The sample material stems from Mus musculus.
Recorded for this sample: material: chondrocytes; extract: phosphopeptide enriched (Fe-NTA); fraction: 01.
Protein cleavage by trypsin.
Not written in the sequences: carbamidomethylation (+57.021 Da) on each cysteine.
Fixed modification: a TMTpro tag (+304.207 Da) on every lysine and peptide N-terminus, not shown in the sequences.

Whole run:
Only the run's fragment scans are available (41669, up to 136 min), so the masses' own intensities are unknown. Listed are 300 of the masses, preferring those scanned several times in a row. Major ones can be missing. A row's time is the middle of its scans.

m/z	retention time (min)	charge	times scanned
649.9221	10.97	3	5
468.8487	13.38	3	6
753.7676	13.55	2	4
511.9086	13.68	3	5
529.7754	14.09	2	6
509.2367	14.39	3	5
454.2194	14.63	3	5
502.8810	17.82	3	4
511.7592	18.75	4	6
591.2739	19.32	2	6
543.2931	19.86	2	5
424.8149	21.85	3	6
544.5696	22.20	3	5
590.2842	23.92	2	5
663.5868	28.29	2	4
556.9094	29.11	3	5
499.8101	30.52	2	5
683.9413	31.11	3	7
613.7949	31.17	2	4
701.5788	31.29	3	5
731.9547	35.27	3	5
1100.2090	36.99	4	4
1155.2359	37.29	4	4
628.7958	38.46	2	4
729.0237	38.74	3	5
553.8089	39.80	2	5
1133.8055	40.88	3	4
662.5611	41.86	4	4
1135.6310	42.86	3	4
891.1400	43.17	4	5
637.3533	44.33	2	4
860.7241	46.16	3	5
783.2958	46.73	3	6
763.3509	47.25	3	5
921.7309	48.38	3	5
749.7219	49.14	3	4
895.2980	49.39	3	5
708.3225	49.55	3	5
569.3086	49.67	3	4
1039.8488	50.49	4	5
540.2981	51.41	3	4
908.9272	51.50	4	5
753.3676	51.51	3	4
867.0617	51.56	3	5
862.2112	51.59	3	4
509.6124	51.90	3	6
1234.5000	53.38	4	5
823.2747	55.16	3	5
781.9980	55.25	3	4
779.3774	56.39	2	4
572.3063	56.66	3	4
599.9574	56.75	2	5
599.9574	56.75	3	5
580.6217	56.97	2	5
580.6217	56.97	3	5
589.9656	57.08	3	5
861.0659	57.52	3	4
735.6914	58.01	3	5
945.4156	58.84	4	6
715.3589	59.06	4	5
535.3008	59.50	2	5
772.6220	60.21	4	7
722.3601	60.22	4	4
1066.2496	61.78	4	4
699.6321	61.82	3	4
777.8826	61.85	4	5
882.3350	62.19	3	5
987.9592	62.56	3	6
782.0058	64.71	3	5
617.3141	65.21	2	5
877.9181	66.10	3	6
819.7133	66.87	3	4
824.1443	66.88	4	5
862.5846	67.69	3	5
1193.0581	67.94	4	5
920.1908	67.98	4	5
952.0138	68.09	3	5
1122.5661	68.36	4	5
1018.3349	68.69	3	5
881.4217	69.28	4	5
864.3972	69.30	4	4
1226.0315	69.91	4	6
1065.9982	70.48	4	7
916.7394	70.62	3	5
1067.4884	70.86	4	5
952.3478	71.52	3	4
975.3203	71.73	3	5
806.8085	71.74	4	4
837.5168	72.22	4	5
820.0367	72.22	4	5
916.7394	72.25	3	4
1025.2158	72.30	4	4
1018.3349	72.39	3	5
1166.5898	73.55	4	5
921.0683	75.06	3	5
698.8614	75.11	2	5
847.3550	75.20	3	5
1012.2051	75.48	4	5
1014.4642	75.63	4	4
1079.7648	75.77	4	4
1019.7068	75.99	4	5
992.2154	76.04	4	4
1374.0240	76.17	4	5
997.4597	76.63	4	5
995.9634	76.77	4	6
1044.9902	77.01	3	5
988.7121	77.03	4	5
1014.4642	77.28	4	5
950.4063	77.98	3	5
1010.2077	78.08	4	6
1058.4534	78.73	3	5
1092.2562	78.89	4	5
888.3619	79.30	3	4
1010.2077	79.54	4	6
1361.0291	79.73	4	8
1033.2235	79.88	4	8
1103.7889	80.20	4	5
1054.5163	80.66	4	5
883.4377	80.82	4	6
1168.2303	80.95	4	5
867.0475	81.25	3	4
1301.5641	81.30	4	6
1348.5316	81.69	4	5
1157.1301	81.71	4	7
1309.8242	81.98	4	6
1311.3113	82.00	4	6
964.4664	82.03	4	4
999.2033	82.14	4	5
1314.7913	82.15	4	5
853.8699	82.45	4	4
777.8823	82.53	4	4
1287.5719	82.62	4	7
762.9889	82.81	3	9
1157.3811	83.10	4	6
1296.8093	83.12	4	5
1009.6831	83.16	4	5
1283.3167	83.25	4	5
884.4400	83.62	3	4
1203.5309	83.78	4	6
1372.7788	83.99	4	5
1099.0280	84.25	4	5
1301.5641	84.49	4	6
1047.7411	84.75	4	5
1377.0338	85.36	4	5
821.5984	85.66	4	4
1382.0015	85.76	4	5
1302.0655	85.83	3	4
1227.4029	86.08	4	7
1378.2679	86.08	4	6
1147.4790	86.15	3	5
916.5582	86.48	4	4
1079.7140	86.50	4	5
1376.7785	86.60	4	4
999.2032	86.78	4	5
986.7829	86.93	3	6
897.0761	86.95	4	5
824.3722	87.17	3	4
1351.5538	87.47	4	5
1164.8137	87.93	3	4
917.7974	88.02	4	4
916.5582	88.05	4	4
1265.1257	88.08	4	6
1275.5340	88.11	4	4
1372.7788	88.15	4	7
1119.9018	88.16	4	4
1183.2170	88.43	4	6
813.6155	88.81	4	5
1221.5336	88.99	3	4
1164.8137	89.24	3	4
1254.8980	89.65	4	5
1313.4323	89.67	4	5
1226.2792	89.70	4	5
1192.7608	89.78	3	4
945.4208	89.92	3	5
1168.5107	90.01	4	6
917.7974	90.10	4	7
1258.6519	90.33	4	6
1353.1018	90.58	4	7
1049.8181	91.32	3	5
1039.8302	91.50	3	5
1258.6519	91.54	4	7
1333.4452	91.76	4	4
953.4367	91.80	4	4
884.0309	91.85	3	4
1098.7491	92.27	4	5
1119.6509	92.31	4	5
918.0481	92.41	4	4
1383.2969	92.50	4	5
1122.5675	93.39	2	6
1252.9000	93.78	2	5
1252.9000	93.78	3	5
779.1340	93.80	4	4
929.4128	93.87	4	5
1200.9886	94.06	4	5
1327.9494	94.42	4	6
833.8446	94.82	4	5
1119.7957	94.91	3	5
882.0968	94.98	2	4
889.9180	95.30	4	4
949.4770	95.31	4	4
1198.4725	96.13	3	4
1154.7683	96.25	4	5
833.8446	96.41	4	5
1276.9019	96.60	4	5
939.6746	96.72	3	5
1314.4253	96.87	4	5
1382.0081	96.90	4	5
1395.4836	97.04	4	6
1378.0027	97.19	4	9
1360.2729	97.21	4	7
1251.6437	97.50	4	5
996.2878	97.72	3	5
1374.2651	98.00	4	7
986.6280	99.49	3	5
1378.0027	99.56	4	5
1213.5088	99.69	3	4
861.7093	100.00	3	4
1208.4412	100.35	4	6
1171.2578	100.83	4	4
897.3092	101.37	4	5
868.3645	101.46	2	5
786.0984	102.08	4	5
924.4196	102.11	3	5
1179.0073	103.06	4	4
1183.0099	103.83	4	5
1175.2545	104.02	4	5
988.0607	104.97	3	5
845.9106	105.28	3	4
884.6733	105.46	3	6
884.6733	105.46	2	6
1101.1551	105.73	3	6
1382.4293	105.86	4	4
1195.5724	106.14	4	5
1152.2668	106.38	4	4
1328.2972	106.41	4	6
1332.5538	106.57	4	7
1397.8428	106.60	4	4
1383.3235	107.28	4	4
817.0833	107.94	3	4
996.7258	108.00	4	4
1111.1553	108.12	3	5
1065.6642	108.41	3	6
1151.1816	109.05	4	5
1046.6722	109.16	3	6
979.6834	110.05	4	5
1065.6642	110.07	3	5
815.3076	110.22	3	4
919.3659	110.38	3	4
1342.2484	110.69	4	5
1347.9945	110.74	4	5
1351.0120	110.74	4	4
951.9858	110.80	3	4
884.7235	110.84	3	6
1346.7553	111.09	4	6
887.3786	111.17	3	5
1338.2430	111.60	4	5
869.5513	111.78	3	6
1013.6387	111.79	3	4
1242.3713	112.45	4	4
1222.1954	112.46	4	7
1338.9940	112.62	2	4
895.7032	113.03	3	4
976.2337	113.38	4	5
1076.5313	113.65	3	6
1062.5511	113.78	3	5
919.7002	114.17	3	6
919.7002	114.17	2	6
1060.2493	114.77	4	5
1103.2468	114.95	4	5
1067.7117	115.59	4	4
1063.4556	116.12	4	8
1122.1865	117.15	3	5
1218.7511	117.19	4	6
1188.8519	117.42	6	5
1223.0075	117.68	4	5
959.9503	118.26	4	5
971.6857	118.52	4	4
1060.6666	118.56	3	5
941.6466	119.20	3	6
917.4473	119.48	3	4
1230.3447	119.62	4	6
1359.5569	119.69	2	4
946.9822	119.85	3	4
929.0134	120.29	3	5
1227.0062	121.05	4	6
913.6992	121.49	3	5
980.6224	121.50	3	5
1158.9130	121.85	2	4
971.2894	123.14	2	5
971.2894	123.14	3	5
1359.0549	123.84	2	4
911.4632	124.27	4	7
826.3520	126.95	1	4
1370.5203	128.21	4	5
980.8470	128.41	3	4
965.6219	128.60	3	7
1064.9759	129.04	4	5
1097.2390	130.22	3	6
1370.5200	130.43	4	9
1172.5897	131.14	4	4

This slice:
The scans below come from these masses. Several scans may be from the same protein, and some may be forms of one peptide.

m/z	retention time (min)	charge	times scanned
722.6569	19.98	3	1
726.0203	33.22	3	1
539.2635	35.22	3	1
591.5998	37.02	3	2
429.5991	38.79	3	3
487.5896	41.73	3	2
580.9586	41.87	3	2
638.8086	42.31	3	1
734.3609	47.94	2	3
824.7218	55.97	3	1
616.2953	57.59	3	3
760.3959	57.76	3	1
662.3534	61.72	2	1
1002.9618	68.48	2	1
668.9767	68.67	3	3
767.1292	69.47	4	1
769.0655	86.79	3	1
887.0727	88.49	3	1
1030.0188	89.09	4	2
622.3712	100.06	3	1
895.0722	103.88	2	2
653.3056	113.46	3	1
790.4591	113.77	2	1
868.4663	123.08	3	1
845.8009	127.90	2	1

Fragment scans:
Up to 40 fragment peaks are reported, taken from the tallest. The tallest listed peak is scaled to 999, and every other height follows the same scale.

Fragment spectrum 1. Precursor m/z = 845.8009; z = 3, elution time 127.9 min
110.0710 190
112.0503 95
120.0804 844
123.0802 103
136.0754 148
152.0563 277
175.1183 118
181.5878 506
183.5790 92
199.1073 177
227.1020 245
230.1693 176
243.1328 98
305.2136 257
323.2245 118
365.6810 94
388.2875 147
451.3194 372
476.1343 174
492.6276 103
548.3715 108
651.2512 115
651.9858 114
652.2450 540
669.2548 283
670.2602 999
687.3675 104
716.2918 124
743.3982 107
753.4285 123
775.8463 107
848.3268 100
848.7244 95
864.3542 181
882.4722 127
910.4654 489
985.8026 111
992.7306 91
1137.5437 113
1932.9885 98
Ions assigned: none made
Top candidate: not identified

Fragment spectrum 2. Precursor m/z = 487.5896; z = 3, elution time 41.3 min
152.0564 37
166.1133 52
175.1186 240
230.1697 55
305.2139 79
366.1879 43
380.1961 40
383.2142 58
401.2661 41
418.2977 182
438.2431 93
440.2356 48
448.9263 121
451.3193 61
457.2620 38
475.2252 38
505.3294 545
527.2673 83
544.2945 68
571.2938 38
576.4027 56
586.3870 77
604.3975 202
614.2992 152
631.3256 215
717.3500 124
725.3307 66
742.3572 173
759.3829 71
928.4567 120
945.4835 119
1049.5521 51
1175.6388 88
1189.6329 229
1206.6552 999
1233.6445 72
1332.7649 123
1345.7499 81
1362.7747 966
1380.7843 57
Ions assigned:
- 175.12: y1
- 166.11: y2++
- 418.30: b1
- 505.33: b2
- 604.40: b3
- 457.26: y4-H3PO4
- 544.29: y5-H3PO4
- 631.33: y6-H3PO4
- 759.38: y7-H3PO4
- 380.20: y7-H3PO4++
- 945.48: y9-H3PO4
- 586.39: b3-H2O
- 576.40: a3
- 305.21: cleaved tag
Top candidate: LSVQSSGS(ph)RR [55%]; else LSVQSS(ph)GSRR [30%]; else LSVQS(ph)SGSRR [15%]

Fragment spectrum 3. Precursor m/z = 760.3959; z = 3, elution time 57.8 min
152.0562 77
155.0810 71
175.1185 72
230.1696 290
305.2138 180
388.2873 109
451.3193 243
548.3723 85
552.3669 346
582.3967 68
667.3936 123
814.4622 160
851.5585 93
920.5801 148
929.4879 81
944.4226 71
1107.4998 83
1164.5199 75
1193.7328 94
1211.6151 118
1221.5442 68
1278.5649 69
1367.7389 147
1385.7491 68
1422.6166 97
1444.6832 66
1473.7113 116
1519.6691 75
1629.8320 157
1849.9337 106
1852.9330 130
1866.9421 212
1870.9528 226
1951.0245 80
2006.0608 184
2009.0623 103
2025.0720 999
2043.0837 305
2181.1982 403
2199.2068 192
Ions assigned:
- 451.32: y1
- 552.37: y2
- 667.39: y3
- 814.46: y4
- 929.49: y5
- 851.56: b2
- 1444.68: y11-H3PO4
- 920.58: b3-H3PO4
- 1367.74: b8-H3PO4
- 1629.83: b10-H3PO4
- 305.21: cleaved tag
Top candidate: KNS(ph)TSGSDFDTK [45%]; else KNSTS(ph)GSDFDTK [25%]; else KNSTSGS(ph)DFDTK [15%]; else KNST(ph)SGSDFDTK [10%]

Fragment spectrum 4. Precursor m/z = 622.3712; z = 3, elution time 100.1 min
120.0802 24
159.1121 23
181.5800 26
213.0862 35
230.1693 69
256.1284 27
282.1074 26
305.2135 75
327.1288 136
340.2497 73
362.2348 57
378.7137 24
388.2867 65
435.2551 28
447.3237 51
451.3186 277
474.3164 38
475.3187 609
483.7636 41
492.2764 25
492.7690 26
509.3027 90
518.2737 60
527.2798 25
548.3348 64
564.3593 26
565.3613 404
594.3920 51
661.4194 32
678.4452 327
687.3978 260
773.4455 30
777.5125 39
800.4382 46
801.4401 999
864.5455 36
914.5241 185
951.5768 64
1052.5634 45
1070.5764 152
Ions assigned:
- 451.32: y1
- 565.36: y2
- 678.45: y3
- 777.51: y4
- 864.55: y5
- 951.58: y6
- 362.23: b1
- 475.32: b2
- 687.40: b4
- 801.44: b5
- 914.52: b6
- 548.33: y2-NH3
- 661.42: y3-NH3
- 1070.58: b8-H2O
- 447.32: a2
- 773.45: a5
- 213.09: internal PD
- 327.13: internal PDN
- 305.21: cleaved tag
Top candidate: GLPDNISSVLNK [99%]

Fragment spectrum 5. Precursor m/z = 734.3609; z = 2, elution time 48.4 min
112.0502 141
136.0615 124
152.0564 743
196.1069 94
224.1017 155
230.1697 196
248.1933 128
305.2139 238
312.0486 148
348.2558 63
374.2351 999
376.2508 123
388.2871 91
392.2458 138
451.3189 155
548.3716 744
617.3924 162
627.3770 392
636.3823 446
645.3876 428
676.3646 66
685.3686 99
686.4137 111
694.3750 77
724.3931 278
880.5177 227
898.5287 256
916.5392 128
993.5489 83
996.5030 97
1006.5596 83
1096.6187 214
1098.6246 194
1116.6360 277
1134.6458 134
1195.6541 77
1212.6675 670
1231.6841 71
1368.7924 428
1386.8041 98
Ions assigned:
- 451.32: y1
- 548.37: y2
- 996.50: y6
- 617.39: y3-H3PO4
- 898.53: y6-H3PO4
- 685.37: parent-H3PO4++
- 305.21: cleaved tag
Top candidate: S(ph)PPSS(ph)PK [95%]

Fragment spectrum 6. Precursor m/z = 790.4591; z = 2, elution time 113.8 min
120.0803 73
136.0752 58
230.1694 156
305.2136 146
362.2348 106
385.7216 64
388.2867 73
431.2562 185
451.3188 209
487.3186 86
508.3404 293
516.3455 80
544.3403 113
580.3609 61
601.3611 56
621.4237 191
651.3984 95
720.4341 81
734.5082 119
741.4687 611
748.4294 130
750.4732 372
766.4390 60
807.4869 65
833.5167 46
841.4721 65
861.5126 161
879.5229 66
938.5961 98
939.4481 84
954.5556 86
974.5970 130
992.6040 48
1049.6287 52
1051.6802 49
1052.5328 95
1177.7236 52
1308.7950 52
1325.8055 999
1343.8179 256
Ions assigned:
- 451.32: y1
- 508.34: y2
- 621.42: y3
- 734.51: y4
- 938.60: y6
- 1051.68: y7
- 362.23: b1
- 431.26: b2-H3PO4
- 544.34: b3-H3PO4
- 601.36: b4-H3PO4
- 748.43: b5-H3PO4
- 861.51: b6-H3PO4
- 974.60: b7-H3PO4
- 741.47: parent-H3PO4++
- 120.08: F immonium
- 305.21: cleaved tag
Top candidate: GS(ph)IGFLLGK [99%]

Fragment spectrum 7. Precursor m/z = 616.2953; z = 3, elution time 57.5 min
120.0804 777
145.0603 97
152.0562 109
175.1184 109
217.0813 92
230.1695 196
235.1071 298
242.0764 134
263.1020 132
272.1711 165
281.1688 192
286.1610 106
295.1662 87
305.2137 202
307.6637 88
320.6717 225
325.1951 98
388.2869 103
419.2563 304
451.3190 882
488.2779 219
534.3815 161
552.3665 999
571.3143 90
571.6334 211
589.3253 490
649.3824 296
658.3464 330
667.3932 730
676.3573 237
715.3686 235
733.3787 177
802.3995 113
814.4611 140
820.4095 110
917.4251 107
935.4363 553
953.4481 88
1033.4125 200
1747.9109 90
Ions assigned:
- 451.32: y1
- 552.37: y2
- 667.39: y3
- 814.46: y4
- 419.26: b1
- 1033.41: b7
- 649.38: y3-H2O
- 325.20: y3-H2O++
- 488.28: b2-H3PO4
- 589.33: b3-H3PO4
- 676.36: b4-H3PO4
- 733.38: b5-H3PO4
- 820.41: b6-H3PO4
- 935.44: b7-H3PO4
- 145.06: internal SG
- 217.08: internal DT
- 235.11: internal DF-CO
- 263.10: internal DF
- 120.08: F immonium
- 305.21: cleaved tag
Top candidate: NS(ph)TSGSDFDTK [90%]; else NST(ph)SGSDFDTK [5%]

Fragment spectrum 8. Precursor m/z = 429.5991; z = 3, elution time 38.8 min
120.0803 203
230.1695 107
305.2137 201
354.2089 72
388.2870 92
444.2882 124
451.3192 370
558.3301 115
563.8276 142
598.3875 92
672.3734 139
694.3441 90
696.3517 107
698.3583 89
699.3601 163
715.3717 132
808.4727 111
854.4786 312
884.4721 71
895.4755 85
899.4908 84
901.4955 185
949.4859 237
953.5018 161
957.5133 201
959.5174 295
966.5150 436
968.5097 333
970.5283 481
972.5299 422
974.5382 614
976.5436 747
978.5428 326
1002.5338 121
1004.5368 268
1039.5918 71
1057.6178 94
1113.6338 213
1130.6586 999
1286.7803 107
Ions assigned:
- 451.32: y1
- 598.39: y2
- 558.33: b3-NH3
- 672.37: b5-NH3
- 1286.78: parent
- 120.08: F immonium
- 305.21: cleaved tag
Top candidate: GRGGGFK [90%]

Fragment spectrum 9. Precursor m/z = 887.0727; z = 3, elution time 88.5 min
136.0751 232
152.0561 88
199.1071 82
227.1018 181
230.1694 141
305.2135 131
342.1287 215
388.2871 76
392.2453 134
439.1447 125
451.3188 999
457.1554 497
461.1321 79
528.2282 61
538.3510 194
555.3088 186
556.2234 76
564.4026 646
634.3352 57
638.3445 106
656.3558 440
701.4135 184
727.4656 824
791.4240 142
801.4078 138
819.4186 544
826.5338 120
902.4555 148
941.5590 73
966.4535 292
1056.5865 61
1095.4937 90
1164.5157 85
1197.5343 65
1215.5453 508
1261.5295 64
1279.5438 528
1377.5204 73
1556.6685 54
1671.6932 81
Ions assigned:
- 451.32: y1
- 564.40: y2
- 727.47: y3
- 826.53: y4
- 941.56: y5
- 1056.59: y6
- 392.25: b1
- 555.31: b2
- 656.36: b3
- 819.42: b4
- 966.45: b5
- 1095.49: b6
- 1377.52: b8
- 638.34: b3-H2O
- 801.41: b4-H2O
- 902.46: b5-CH4SO
- 1164.52: b7-H3PO4
- 1279.54: b8-H3PO4
- 791.42: a4
- 199.11: internal PE-CO
- 227.10: internal PE
- 342.13: internal DPE
- 457.16: internal DPED
- 556.22: internal PEDDV
- 136.08: Y immonium
- 305.21: cleaved tag
Top candidate: SYTYM(ox)ES(ph)DPEDDVYLK [99%]

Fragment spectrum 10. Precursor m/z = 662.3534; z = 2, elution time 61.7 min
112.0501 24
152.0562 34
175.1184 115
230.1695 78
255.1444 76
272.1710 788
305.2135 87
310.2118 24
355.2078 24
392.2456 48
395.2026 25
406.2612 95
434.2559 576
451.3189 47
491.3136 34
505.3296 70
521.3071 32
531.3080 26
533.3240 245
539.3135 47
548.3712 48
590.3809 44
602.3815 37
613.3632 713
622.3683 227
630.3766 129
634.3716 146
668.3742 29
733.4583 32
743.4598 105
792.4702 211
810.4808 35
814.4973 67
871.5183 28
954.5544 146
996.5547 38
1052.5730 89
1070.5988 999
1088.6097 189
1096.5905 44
Ions assigned:
- 175.12: y1
- 272.17: y2
- 434.26: b1
- 531.31: b2
- 630.38: b3
- 743.46: b4
- 814.50: b5
- 871.52: b6
- 255.14: y2-NH3
- 355.21: y3-H3PO4
- 792.47: y8-H3PO4
- 954.55: b7-H3PO4
- 406.26: a1
- 602.38: a3
- 613.36: parent-H3PO4++
- 310.21: internal PVL
- 305.21: cleaved tag
Top candidate: EPVLAGT(ph)PR [99%]

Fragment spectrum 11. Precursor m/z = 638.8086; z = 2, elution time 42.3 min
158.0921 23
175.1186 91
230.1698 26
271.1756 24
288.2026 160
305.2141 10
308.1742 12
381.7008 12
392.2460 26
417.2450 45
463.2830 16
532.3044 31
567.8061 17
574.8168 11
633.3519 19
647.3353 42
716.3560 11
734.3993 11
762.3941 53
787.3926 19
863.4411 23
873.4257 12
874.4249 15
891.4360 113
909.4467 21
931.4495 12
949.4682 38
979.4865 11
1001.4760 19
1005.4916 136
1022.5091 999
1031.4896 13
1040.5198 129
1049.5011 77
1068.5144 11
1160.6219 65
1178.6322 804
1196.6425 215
Ions assigned:
- 175.12: y1
- 288.20: y2
- 417.25: y3
- 647.34: y5
- 392.25: b1
- 463.28: b2
- 158.09: y1-NH3
- 271.18: y2-NH3
- 716.36: y6-H3PO4
- 787.39: y7-H3PO4
- 532.30: b3-H3PO4
- 633.35: b4-H3PO4
- 762.39: b5-H3PO4
- 891.44: b6-H3PO4
- 305.21: cleaved tag
Top candidate: SAS(ph)TEELR [98%]

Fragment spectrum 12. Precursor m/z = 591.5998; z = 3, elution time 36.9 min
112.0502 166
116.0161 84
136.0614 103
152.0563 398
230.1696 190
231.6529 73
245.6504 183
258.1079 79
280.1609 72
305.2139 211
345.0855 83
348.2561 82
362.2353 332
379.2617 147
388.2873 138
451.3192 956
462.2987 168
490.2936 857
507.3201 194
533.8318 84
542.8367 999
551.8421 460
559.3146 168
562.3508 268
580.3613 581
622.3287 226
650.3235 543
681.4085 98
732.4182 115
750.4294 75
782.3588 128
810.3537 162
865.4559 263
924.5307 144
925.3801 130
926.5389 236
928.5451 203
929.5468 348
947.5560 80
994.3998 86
Ions assigned:
- 451.32: y1
- 580.36: y2
- 681.41: y3
- 362.24: b1
- 490.29: b2
- 650.32: b3
- 810.35: b4
- 925.38: b5
- 562.35: y2-H2O
- 750.43: y4-H3PO4
- 865.46: y5-H3PO4
- 994.40: b6-H3PO4
- 462.30: a2
- 622.33: a3
- 782.36: a4
- 305.21: cleaved tag
Top candidate: GQCCDS(ph)TEK [98%]

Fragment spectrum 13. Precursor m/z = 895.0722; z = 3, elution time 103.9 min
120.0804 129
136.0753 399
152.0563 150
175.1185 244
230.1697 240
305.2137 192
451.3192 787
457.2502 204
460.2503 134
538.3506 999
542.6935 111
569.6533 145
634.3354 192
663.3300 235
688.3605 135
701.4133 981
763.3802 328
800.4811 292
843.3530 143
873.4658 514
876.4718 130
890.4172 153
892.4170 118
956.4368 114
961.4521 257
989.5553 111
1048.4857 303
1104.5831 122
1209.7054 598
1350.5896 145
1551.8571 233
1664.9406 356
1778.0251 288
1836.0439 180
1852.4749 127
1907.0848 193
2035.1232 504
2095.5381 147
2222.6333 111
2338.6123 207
Ions assigned:
- 175.12: y1
- 460.25: y4
- 688.36: y6
- 890.42: y8
- 961.45: y9
- 1048.49: y10
- 1350.59: y13
- 763.38: b5-H3PO4
- 843.35: b5-H2O
- 876.47: b6-H3PO4
- 956.44: b6-H2O
- 989.56: b7-H3PO4
- 1104.58: b8-H3PO4
- 305.21: cleaved tag
Top candidate: SQS(ph)SSLLDMGNMSASDLDVADR [45%]; else S(ph)QSSSLLDMGNMSASDLDVADR [25%]; else SQSS(ph)SLLDMGNMSASDLDVADR [20%]; else SQSSS(ph)LLDMGNMSASDLDVADR [5%]

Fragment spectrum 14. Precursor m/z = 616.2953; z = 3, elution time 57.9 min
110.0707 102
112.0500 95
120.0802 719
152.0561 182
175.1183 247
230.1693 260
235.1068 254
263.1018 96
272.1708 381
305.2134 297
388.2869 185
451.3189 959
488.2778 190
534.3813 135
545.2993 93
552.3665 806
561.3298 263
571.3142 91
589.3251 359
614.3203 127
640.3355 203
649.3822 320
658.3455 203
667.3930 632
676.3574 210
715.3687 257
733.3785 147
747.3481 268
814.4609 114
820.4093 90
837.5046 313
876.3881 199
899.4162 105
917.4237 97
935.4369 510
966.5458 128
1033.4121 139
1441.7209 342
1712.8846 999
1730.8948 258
Same precursor as scan 7 and at about the same time. Recurring here: scan 7's b7, y1, y2, y3 and y4.
Ions assigned:
- 451.32: y1
- 552.37: y2
- 667.39: y3
- 814.46: y4
- 1033.41: b7
- 649.38: y3-H2O
- 488.28: b2-H3PO4
- 589.33: b3-H3PO4
- 676.36: b4-H3PO4
- 733.38: b5-H3PO4
- 820.41: b6-H3PO4
- 935.44: b7-H3PO4
- 235.11: internal DF-CO
- 263.10: internal DF
- 120.08: F immonium
- 305.21: cleaved tag
Top candidate: NS(ph)TSGSDFDTK [85%]; else NST(ph)SGSDFDTK [5%]

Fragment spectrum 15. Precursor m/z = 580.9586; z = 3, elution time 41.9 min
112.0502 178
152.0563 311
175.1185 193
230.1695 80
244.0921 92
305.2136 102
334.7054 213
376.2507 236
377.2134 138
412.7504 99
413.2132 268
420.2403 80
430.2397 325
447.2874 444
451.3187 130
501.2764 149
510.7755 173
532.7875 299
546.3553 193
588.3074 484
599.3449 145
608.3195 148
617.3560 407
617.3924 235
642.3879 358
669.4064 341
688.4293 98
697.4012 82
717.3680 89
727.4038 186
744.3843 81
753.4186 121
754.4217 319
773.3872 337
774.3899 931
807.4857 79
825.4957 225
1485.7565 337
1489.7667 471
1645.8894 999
Ions assigned:
- 175.12: y1
- 430.24: y4
- 501.28: y5
- 588.31: y6
- 773.39: y8
- 376.25: b1
- 447.29: b2
- 413.21: y4-NH3
- 617.36: b4-H3PO4
- 305.21: cleaved tag
Top candidate: AATS(ph)PGVGQSAPGTR [90%]; else AAT(ph)SPGVGQSAPGTR [10%]

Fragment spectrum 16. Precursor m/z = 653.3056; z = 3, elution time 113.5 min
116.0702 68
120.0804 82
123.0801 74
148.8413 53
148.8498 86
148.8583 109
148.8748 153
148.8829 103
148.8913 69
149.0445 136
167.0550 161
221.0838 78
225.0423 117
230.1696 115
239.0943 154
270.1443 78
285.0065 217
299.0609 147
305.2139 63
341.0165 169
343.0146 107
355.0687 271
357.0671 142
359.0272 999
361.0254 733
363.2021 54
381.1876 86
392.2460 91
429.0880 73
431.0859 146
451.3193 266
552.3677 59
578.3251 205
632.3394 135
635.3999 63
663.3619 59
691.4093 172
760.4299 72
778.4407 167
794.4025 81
Ions assigned:
- 116.07: y1
- 270.14: y3
- 392.25: b1
- 578.33: b2
- 691.41: b3
- 778.44: b4
- 632.34: y7-H3PO4
- 760.43: b4-H2O
- 305.21: cleaved tag
Top candidate: SWLSPSVS(ph)PPVS(ph)PGP [60%]; else SWLSPS(ph)VSPPVS(ph)PGP [25%]; else SWLSPS(ph)VS(ph)PPVSPGP [15%]

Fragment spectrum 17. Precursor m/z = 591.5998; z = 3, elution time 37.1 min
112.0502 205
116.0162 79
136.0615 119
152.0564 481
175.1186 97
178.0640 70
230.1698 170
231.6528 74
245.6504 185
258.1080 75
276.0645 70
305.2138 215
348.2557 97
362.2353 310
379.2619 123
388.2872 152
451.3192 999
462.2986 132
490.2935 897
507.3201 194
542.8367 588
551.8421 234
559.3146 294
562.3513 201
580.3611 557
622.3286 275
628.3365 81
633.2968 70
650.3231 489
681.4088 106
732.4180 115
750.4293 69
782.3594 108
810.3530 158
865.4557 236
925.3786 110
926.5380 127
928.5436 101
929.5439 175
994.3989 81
Same precursor as scan 12 and at about the same time. The peaks in common include that scan's b1, b2, b3, b4, b5, y1, y2 and y3.
Ions assigned:
- 451.32: y1
- 580.36: y2
- 681.41: y3
- 362.24: b1
- 490.29: b2
- 650.32: b3
- 810.35: b4
- 925.38: b5
- 562.35: y2-H2O
- 750.43: y4-H3PO4
- 865.46: y5-H3PO4
- 633.30: b3-NH3
- 994.40: b6-H3PO4
- 462.30: a2
- 622.33: a3
- 782.36: a4
- 276.06: internal CD
- 305.21: cleaved tag
Top candidate: GQCCDS(ph)TEK [98%]

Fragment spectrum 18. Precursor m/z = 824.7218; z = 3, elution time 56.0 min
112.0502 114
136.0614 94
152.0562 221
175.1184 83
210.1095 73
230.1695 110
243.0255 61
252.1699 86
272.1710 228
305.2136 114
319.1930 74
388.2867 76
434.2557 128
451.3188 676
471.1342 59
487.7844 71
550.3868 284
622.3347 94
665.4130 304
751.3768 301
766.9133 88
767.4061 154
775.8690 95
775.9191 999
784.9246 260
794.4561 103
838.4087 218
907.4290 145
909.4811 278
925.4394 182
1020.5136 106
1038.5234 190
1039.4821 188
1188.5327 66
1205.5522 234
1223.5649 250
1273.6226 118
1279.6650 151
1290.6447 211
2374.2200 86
Ions assigned:
- 451.32: y1
- 550.39: y2
- 665.41: y3
- 794.46: y4
- 909.48: y5
- 1038.52: y6
- 434.26: b1
- 622.33: b3
- 751.38: b4
- 838.41: b5
- 925.44: b6
- 1039.48: b7
- 1020.51: y6-H2O
- 907.43: b6-H2O
- 1223.56: b9-H3PO4
- 305.21: cleaved tag
Top candidate: ESTESSNT(ph)TIEDEDVK [60%]; else ESTESSNTT(ph)IEDEDVK [40%]

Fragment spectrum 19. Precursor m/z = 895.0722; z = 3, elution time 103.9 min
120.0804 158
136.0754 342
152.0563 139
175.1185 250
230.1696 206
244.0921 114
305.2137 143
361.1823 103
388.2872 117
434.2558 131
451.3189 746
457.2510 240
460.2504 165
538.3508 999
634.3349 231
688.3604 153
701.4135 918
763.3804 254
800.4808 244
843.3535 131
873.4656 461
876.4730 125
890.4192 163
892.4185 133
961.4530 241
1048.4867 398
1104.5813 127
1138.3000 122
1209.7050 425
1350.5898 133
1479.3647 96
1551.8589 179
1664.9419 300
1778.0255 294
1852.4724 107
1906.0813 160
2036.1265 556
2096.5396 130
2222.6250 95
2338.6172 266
Ions assigned:
- 175.12: y1
- 361.18: y3
- 460.25: y4
- 688.36: y6
- 890.42: y8
- 961.45: y9
- 1048.49: y10
- 1350.59: y13
- 843.35: b5-H2O
- 876.47: b6-H3PO4
- 1104.58: b8-H3PO4
- 305.21: cleaved tag
Top candidate: SQS(ph)SSLLDMGNMSASDLDVADR [35%]; else S(ph)QSSSLLDMGNMSASDLDVADR [25%]; else SQSSS(ph)LLDMGNMSASDLDVADR [20%]; else SQSS(ph)SLLDMGNMSASDLDVADR [15%]

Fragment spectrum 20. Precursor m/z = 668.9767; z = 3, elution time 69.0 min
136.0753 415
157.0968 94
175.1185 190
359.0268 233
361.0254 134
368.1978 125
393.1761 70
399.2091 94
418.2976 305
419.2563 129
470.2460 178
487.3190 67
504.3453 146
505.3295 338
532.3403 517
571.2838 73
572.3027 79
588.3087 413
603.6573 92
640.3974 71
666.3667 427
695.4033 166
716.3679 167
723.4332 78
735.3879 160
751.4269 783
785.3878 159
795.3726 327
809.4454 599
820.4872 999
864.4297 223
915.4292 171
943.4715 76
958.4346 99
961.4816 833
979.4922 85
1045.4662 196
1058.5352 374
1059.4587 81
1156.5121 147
Ions assigned:
- 175.12: y1
- 399.21: y3
- 470.25: y4
- 666.37: y6
- 1059.46: y9
- 1156.51: y10
- 418.30: b1
- 505.33: b2
- 735.39: y7-H3PO4
- 368.20: y7-H3PO4++
- 864.43: y8-H3PO4
- 961.48: y9-H3PO4
- 1058.54: y10-H3PO4
- 487.32: b2-H2O
- 751.43: b4-H3PO4
- 640.40: a3
- 136.08: Y immonium
Top candidate: ISYT(ph)PPES(ph)PVASHR [98%]

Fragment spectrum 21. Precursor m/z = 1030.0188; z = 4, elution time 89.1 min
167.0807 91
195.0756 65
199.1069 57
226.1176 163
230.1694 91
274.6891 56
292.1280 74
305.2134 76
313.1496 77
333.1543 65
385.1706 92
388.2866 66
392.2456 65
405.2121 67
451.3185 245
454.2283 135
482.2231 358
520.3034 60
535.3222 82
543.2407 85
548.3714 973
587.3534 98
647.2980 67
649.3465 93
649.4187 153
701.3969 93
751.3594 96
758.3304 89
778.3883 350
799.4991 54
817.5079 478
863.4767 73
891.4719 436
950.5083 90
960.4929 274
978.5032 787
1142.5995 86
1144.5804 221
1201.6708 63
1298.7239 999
Ions assigned:
- 451.32: y1
- 548.37: y2
- 274.69: y2++
- 649.42: y3
- 817.51: y5
- 1201.67: y9
- 1298.72: y10
- 392.25: b1
- 520.30: b2
- 649.35: b3
- 778.39: b4
- 891.47: b5
- 978.50: b6
- 799.50: y5-H2O
- 960.49: b6-H2O
- 1144.58: b8-H3PO4
- 863.48: a5
- 950.51: a6
- 199.11: internal TP
- 226.12: internal PQ
- 313.15: internal PQS
- 385.17: internal PTGE
- 482.22: internal PPTGE
- 535.32: internal PPLLN
- 543.24: internal PQSTE
- 305.21: cleaved tag
Top candidate: SQEELSPS(ph)PPLLNPSTPQSTESQPPTGEPATPK [75%]; else SQEELSPSPPLLNPST(ph)PQSTESQPPTGEPATPK [5%]; else none of these [20%]

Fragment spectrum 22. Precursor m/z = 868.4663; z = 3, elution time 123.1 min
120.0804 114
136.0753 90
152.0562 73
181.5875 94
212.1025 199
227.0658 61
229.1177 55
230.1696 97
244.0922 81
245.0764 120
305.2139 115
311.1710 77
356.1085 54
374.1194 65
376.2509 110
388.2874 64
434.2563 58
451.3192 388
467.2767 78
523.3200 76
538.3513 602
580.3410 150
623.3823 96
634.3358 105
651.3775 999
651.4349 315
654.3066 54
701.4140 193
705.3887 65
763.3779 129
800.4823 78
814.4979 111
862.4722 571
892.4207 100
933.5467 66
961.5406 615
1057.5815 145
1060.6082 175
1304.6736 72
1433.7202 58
Ions assigned:
- 451.32: y1
- 538.35: y2
- 651.43: y3
- 814.50: y4
- 1057.58: y6
- 376.25: b1
- 523.32: b2
- 580.34: b3
- 651.38: b4
- 862.47: b6
- 961.54: b7
- 1060.61: b8
- 1304.67: b10
- 1433.72: b11
- 623.38: a4
- 933.55: a7
- 212.10: internal PN
- 227.07: internal ED-H2O
- 229.12: internal VE
- 244.09: internal DQ
- 245.08: internal ED
- 311.17: internal PNV
- 356.11: internal EDE-H2O
- 374.12: internal EDE
- 654.31: internal PNVVED
- 120.08: F immonium
- 136.08: Y immonium
- 305.21: cleaved tag
Top candidate: AFGAPNVVEDEIDQYLSK [99%]

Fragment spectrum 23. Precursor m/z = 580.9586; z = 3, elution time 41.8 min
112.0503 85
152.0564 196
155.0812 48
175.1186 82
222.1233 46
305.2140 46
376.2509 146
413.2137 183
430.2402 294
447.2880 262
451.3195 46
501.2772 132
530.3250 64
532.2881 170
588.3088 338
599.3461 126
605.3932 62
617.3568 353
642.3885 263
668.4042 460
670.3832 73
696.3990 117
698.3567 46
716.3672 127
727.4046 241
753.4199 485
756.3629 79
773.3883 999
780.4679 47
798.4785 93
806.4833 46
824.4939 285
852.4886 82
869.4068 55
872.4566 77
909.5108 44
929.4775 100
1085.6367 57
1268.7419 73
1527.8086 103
Same precursor as scan 15 and at about the same time. Shared peaks include that scan's b1, b2, y1, y4, y5, y6 and y8.
Ions assigned:
- 175.12: y1
- 430.24: y4
- 501.28: y5
- 588.31: y6
- 716.37: y7
- 773.39: y8
- 872.46: y9
- 929.48: y10
- 376.25: b1
- 447.29: b2
- 869.41: b6
- 413.21: y4-NH3
- 698.36: y7-H2O
- 756.36: y8-NH3
- 530.33: b3-H2O
- 617.36: b4-H3PO4
- 155.08: internal PG
- 305.21: cleaved tag
Top candidate: AATS(ph)PGVGQSAPGTR [65%]; else AAT(ph)SPGVGQSAPGTR [35%]

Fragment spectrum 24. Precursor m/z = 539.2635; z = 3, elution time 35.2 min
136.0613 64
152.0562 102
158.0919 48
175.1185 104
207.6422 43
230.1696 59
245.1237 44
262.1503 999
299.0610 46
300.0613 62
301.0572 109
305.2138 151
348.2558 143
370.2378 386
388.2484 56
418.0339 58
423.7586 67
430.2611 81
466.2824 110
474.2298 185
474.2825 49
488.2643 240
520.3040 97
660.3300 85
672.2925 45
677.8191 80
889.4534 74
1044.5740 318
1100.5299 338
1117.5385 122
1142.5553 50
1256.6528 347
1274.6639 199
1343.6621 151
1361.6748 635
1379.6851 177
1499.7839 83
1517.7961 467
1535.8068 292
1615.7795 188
Ions assigned:
- 175.12: y1
- 262.15: y2
- 474.23: y4
- 520.30: b3
- 423.76: b6++
- 1142.56: b8
- 677.82: b10++
- 158.09: y1-NH3
- 245.12: y2-NH3
- 672.29: y6-H3PO4
- 1044.57: b8-H3PO4
- 1256.65: b10-H3PO4
- 348.26: a1
- 1615.78: parent
- 305.21: cleaved tag
Top candidate: ASGLGRES(ph)PDSR [90%]

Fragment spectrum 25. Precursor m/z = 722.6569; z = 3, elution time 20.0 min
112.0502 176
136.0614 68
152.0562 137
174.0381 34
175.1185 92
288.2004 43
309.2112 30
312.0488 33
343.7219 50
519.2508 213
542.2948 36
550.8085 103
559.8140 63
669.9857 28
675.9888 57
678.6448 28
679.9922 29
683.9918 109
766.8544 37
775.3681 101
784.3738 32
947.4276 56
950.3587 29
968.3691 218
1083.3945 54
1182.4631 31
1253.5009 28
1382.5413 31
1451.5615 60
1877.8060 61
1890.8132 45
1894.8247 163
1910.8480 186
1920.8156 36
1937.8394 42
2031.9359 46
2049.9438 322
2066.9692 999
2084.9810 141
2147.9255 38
Ions assigned:
- 175.12: y1
- 519.25: y4
- 968.37: y8
- 1083.39: y9
- 1182.46: y10
- 1253.50: y11
- 1382.54: y12
- 309.21: b2++
- 950.36: y8-H2O
- 1451.56: y13-H3PO4
- 343.72: b3-H3PO4++
- 550.81: b7-H3PO4++
- 775.37: b11-H3PO4++
- 947.43: b14-H3PO4++
Top candidate: RRS(ph)EAVDSCSDSQER [99%]

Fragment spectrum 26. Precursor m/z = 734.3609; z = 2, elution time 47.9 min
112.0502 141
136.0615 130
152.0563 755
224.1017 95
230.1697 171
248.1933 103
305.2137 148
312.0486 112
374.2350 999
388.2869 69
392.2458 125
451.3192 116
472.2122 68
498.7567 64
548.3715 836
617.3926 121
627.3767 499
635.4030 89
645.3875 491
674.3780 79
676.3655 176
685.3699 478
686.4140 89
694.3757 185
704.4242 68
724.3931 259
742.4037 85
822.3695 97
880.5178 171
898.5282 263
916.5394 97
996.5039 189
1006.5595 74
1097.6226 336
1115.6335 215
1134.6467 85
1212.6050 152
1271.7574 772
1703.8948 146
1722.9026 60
The same precursor as scan 5 and at about the same time. A modification may sit on another residue here, which would move the fragments between the two sites. The peaks in common include that scan's y1, y2 and y6.
Ions assigned:
- 451.32: y1
- 548.37: y2
- 635.40: y3
- 996.50: y6
- 498.76: y6++
- 472.21: b1
- 617.39: y3-H2O
- 704.42: y4-H3PO4
- 898.53: y6-H3PO4
- 822.37: b5-H3PO4
- 685.37: parent-H3PO4++
- 305.21: cleaved tag
Top candidate: S(ph)PPS(ph)SPK [60%]; else S(ph)PPSS(ph)PK [40%]

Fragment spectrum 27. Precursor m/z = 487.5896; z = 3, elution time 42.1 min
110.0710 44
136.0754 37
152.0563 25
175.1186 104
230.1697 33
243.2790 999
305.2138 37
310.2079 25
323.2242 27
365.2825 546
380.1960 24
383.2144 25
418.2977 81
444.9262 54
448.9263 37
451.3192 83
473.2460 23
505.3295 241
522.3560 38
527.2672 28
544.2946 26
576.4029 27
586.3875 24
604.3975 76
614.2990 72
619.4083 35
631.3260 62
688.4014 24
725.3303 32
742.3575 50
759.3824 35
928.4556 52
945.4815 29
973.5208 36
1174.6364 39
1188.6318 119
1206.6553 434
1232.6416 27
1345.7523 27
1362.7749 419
Ions assigned:
- 175.12: y1
- 418.30: b1
- 505.33: b2
- 604.40: b3
- 544.29: y5-H3PO4
- 631.33: y6-H3PO4
- 759.38: y7-H3PO4
- 380.20: y7-H3PO4++
- 945.48: y9-H3PO4
- 473.25: y9-H3PO4++
- 586.39: b3-H2O
- 576.40: a3
- 305.21: cleaved tag
Top candidate: LSVQSSGS(ph)RR [55%]; else LSVQSS(ph)GSRR [25%]; else LSVQS(ph)SGSRR [20%]

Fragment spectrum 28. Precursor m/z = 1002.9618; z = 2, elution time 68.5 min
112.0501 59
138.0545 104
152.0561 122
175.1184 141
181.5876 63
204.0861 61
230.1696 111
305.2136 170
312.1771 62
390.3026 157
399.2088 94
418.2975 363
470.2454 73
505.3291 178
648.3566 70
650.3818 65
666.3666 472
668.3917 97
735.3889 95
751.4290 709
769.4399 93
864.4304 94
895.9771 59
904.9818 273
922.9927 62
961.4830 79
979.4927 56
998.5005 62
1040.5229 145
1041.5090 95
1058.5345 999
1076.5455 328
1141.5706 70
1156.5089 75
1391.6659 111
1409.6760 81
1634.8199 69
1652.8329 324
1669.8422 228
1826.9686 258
Same neutral mass as scan 20, in a different charge state and at about the same time. The peaks in common include that scan's b1, b2, y1, y3, y4, y6 and y10.
Ions assigned:
- 175.12: y1
- 312.18: y2
- 399.21: y3
- 470.25: y4
- 666.37: y6
- 1156.51: y10
- 418.30: b1
- 505.33: b2
- 668.39: b3
- 648.36: y6-H2O
- 735.39: y7-H3PO4
- 864.43: y8-H3PO4
- 961.48: y9-H3PO4
- 1058.53: y10-H3PO4
- 650.38: b3-H2O
- 751.43: b4-H3PO4
- 390.30: a1
- 305.21: cleaved tag
Top candidate: ISYT(ph)PPES(ph)PVASHR [99%]

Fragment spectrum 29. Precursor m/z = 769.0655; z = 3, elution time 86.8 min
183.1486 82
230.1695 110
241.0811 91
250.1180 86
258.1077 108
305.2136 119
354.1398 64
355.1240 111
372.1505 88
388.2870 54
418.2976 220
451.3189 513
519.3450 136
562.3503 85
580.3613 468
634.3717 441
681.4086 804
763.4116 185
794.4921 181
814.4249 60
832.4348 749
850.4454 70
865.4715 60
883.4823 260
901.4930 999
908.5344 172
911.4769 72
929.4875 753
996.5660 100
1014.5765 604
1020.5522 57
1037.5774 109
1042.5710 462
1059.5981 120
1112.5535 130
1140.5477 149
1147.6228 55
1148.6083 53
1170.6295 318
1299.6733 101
Ions assigned:
- 451.32: y1
- 580.36: y2
- 681.41: y3
- 794.49: y4
- 908.53: y5
- 1037.58: y6
- 418.30: b1
- 519.35: b2
- 634.37: b3
- 763.41: b4
- 1140.55: b7
- 562.35: y2-H2O
- 1020.55: y6-NH3
- 1147.62: y7-H2O
- 1148.61: y7-NH3
- 832.43: b5-H3PO4
- 929.49: b6-H3PO4
- 1042.57: b7-H3PO4
- 1170.63: b8-H3PO4
- 1299.67: b9-H3PO4
- 1112.55: a7
- 258.11: internal QE
- 354.14: internal QEN-H2O
- 372.15: internal QEN
- 305.21: cleaved tag
Top candidate: LTDES(ph)PIQENLTEK [99%]

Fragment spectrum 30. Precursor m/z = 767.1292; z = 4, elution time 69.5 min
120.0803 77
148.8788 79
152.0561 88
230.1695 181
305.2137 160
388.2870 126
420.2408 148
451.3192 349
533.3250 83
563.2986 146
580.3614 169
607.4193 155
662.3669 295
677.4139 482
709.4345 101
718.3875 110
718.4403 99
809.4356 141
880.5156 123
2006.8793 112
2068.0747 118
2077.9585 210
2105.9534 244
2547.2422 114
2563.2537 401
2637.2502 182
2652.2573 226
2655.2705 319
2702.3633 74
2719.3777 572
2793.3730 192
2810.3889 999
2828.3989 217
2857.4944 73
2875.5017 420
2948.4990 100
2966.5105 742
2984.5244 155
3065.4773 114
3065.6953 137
Ions assigned:
- 451.32: y1
- 607.42: y2
- 880.52: y5
- 420.24: b1
- 533.33: b2
- 662.37: b3
- 809.44: b4
- 3065.48: parent
- 120.08: F immonium
- 305.21: cleaved tag
Top candidate: DLEFCS(ph)TEEEKETGDRK [55%]; else DLEFCST(ph)EEEKETGDRK [30%]

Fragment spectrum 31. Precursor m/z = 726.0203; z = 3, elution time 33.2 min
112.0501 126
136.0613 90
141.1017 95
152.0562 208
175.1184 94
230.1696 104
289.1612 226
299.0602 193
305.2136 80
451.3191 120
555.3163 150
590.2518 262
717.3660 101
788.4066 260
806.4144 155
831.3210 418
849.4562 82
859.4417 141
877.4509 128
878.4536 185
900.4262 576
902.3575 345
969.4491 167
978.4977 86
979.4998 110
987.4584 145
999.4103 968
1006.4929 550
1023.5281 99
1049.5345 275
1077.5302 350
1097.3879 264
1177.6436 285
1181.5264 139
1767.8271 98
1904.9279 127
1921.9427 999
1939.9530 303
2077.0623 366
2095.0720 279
Ions assigned:
- 175.12: y1
- 900.43: y8
- 555.32: b4++
- 969.45: y9-H3PO4
- 1181.53: y11-H3PO4
- 305.21: cleaved tag
Top candidate: KCPDS(ph)PNSGQNQR [90%]

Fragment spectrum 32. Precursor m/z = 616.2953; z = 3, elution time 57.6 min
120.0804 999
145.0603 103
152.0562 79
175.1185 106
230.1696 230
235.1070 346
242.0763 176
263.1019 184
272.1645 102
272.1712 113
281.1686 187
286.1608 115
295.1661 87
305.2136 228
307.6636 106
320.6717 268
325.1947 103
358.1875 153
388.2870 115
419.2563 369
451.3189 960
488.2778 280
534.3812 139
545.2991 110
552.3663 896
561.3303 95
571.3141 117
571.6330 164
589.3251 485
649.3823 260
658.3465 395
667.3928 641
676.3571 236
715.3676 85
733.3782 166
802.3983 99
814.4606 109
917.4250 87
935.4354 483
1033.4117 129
Same precursor as scan 7 and at about the same time. The peaks in common include scan 7's b1, b7, y1, y2, y3 and y4.
Ions assigned:
- 451.32: y1
- 552.37: y2
- 667.39: y3
- 814.46: y4
- 419.26: b1
- 1033.41: b7
- 649.38: y3-H2O
- 325.19: y3-H2O++
- 488.28: b2-H3PO4
- 589.33: b3-H3PO4
- 676.36: b4-H3PO4
- 733.38: b5-H3PO4
- 935.44: b7-H3PO4
- 145.06: internal SG
- 235.11: internal DF-CO
- 263.10: internal DF
- 120.08: F immonium
- 305.21: cleaved tag
Top candidate: NS(ph)TSGSDFDTK [85%]; else NST(ph)SGSDFDTK [10%]

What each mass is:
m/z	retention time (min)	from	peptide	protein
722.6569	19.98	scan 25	RRS(ph)EAVDSCSDSQER	Rif1
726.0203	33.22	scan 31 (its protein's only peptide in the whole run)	KCPDS(ph)PNSGQNQR	Kiaa1328 (rests on one peptide)
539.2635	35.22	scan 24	ASGLGRES(ph)PDSR	Myo18a
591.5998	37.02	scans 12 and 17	GQCCDS(ph)TEK	Atrx
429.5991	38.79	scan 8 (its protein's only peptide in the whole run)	GRGGGFK	Fmr1 (rests on one peptide)
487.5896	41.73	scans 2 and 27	LSVQSSGS(ph)RR (site uncertain)	Exoc1
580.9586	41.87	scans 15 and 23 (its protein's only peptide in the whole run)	AATS(ph)PGVGQSAPGTR (site uncertain)	Jade1 (rests on one peptide)
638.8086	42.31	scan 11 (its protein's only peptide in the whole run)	SAS(ph)TEELR	Kank1 (rests on one peptide)
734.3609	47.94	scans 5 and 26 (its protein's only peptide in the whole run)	S(ph)PPSS(ph)PK	Herpud2 (or a close relative) (rests on one peptide)
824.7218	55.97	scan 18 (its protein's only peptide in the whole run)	ESTESSNT(ph)TIEDEDVK (site uncertain)	Camk2d (rests on one peptide)
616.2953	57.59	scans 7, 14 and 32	NS(ph)TSGSDFDTK (site uncertain)	Atrx
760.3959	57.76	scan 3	KNS(ph)TSGSDFDTK (site uncertain)	Atrx
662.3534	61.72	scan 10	EPVLAGT(ph)PR	Piezo1
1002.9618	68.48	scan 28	ISYT(ph)PPES(ph)PVASHR	Etv6
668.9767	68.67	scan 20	ISYT(ph)PPES(ph)PVASHR	Etv6
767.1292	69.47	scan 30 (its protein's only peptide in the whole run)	DLEFCS(ph)TEEEKETGDRK (site uncertain)	Larp7-ps (rests on one peptide)
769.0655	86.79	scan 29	LTDES(ph)PIQENLTEK	Rif1
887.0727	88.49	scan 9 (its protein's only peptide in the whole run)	SYTYM(ox)ES(ph)DPEDDVYLK	Mrpl1 (rests on one peptide)
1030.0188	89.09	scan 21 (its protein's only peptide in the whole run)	SQEELSPS(ph)PPLLNPSTPQSTESQPPTGEPATPK (uncertain)	Msl3, if the peptide is right (rests on one peptide)
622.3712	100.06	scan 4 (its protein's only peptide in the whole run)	GLPDNISSVLNK	Ugp2 (rests on one peptide)
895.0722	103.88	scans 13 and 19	SQS(ph)SSLLDMGNMSASDLDVADR (site uncertain)	Exoc1
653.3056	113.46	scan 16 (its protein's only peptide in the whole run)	SWLSPSVS(ph)PPVS(ph)PGP (site uncertain)	Mmachc (rests on one peptide)
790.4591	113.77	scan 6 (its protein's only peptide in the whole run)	GS(ph)IGFLLGK	Amotl1 (rests on one peptide)
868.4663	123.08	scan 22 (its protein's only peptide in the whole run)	AFGAPNVVEDEIDQYLSK	Nploc4 (rests on one peptide)
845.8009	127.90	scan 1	unassigned	-

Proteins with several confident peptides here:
- Scans 2, 13, 19 and 27: 2 peptides of Exocyst complex component 1 (Exoc1, Q8R3S6). These scans cover residues 477-508 of its 894 residues.
- Scans 3, 7, 12, 14, 17 and 32: 3 peptides of Transcriptional regulator ATRX (Atrx, Q61687). These scans cover residues 764-775 and 1098-1106 of its 2476 residues.
- Scans 25 and 29: 2 peptides of Telomere-associated protein RIF1 (Rif1, Q6PR54). These scans cover residues 1405-1419 and 1453-1466 of its 2419 residues.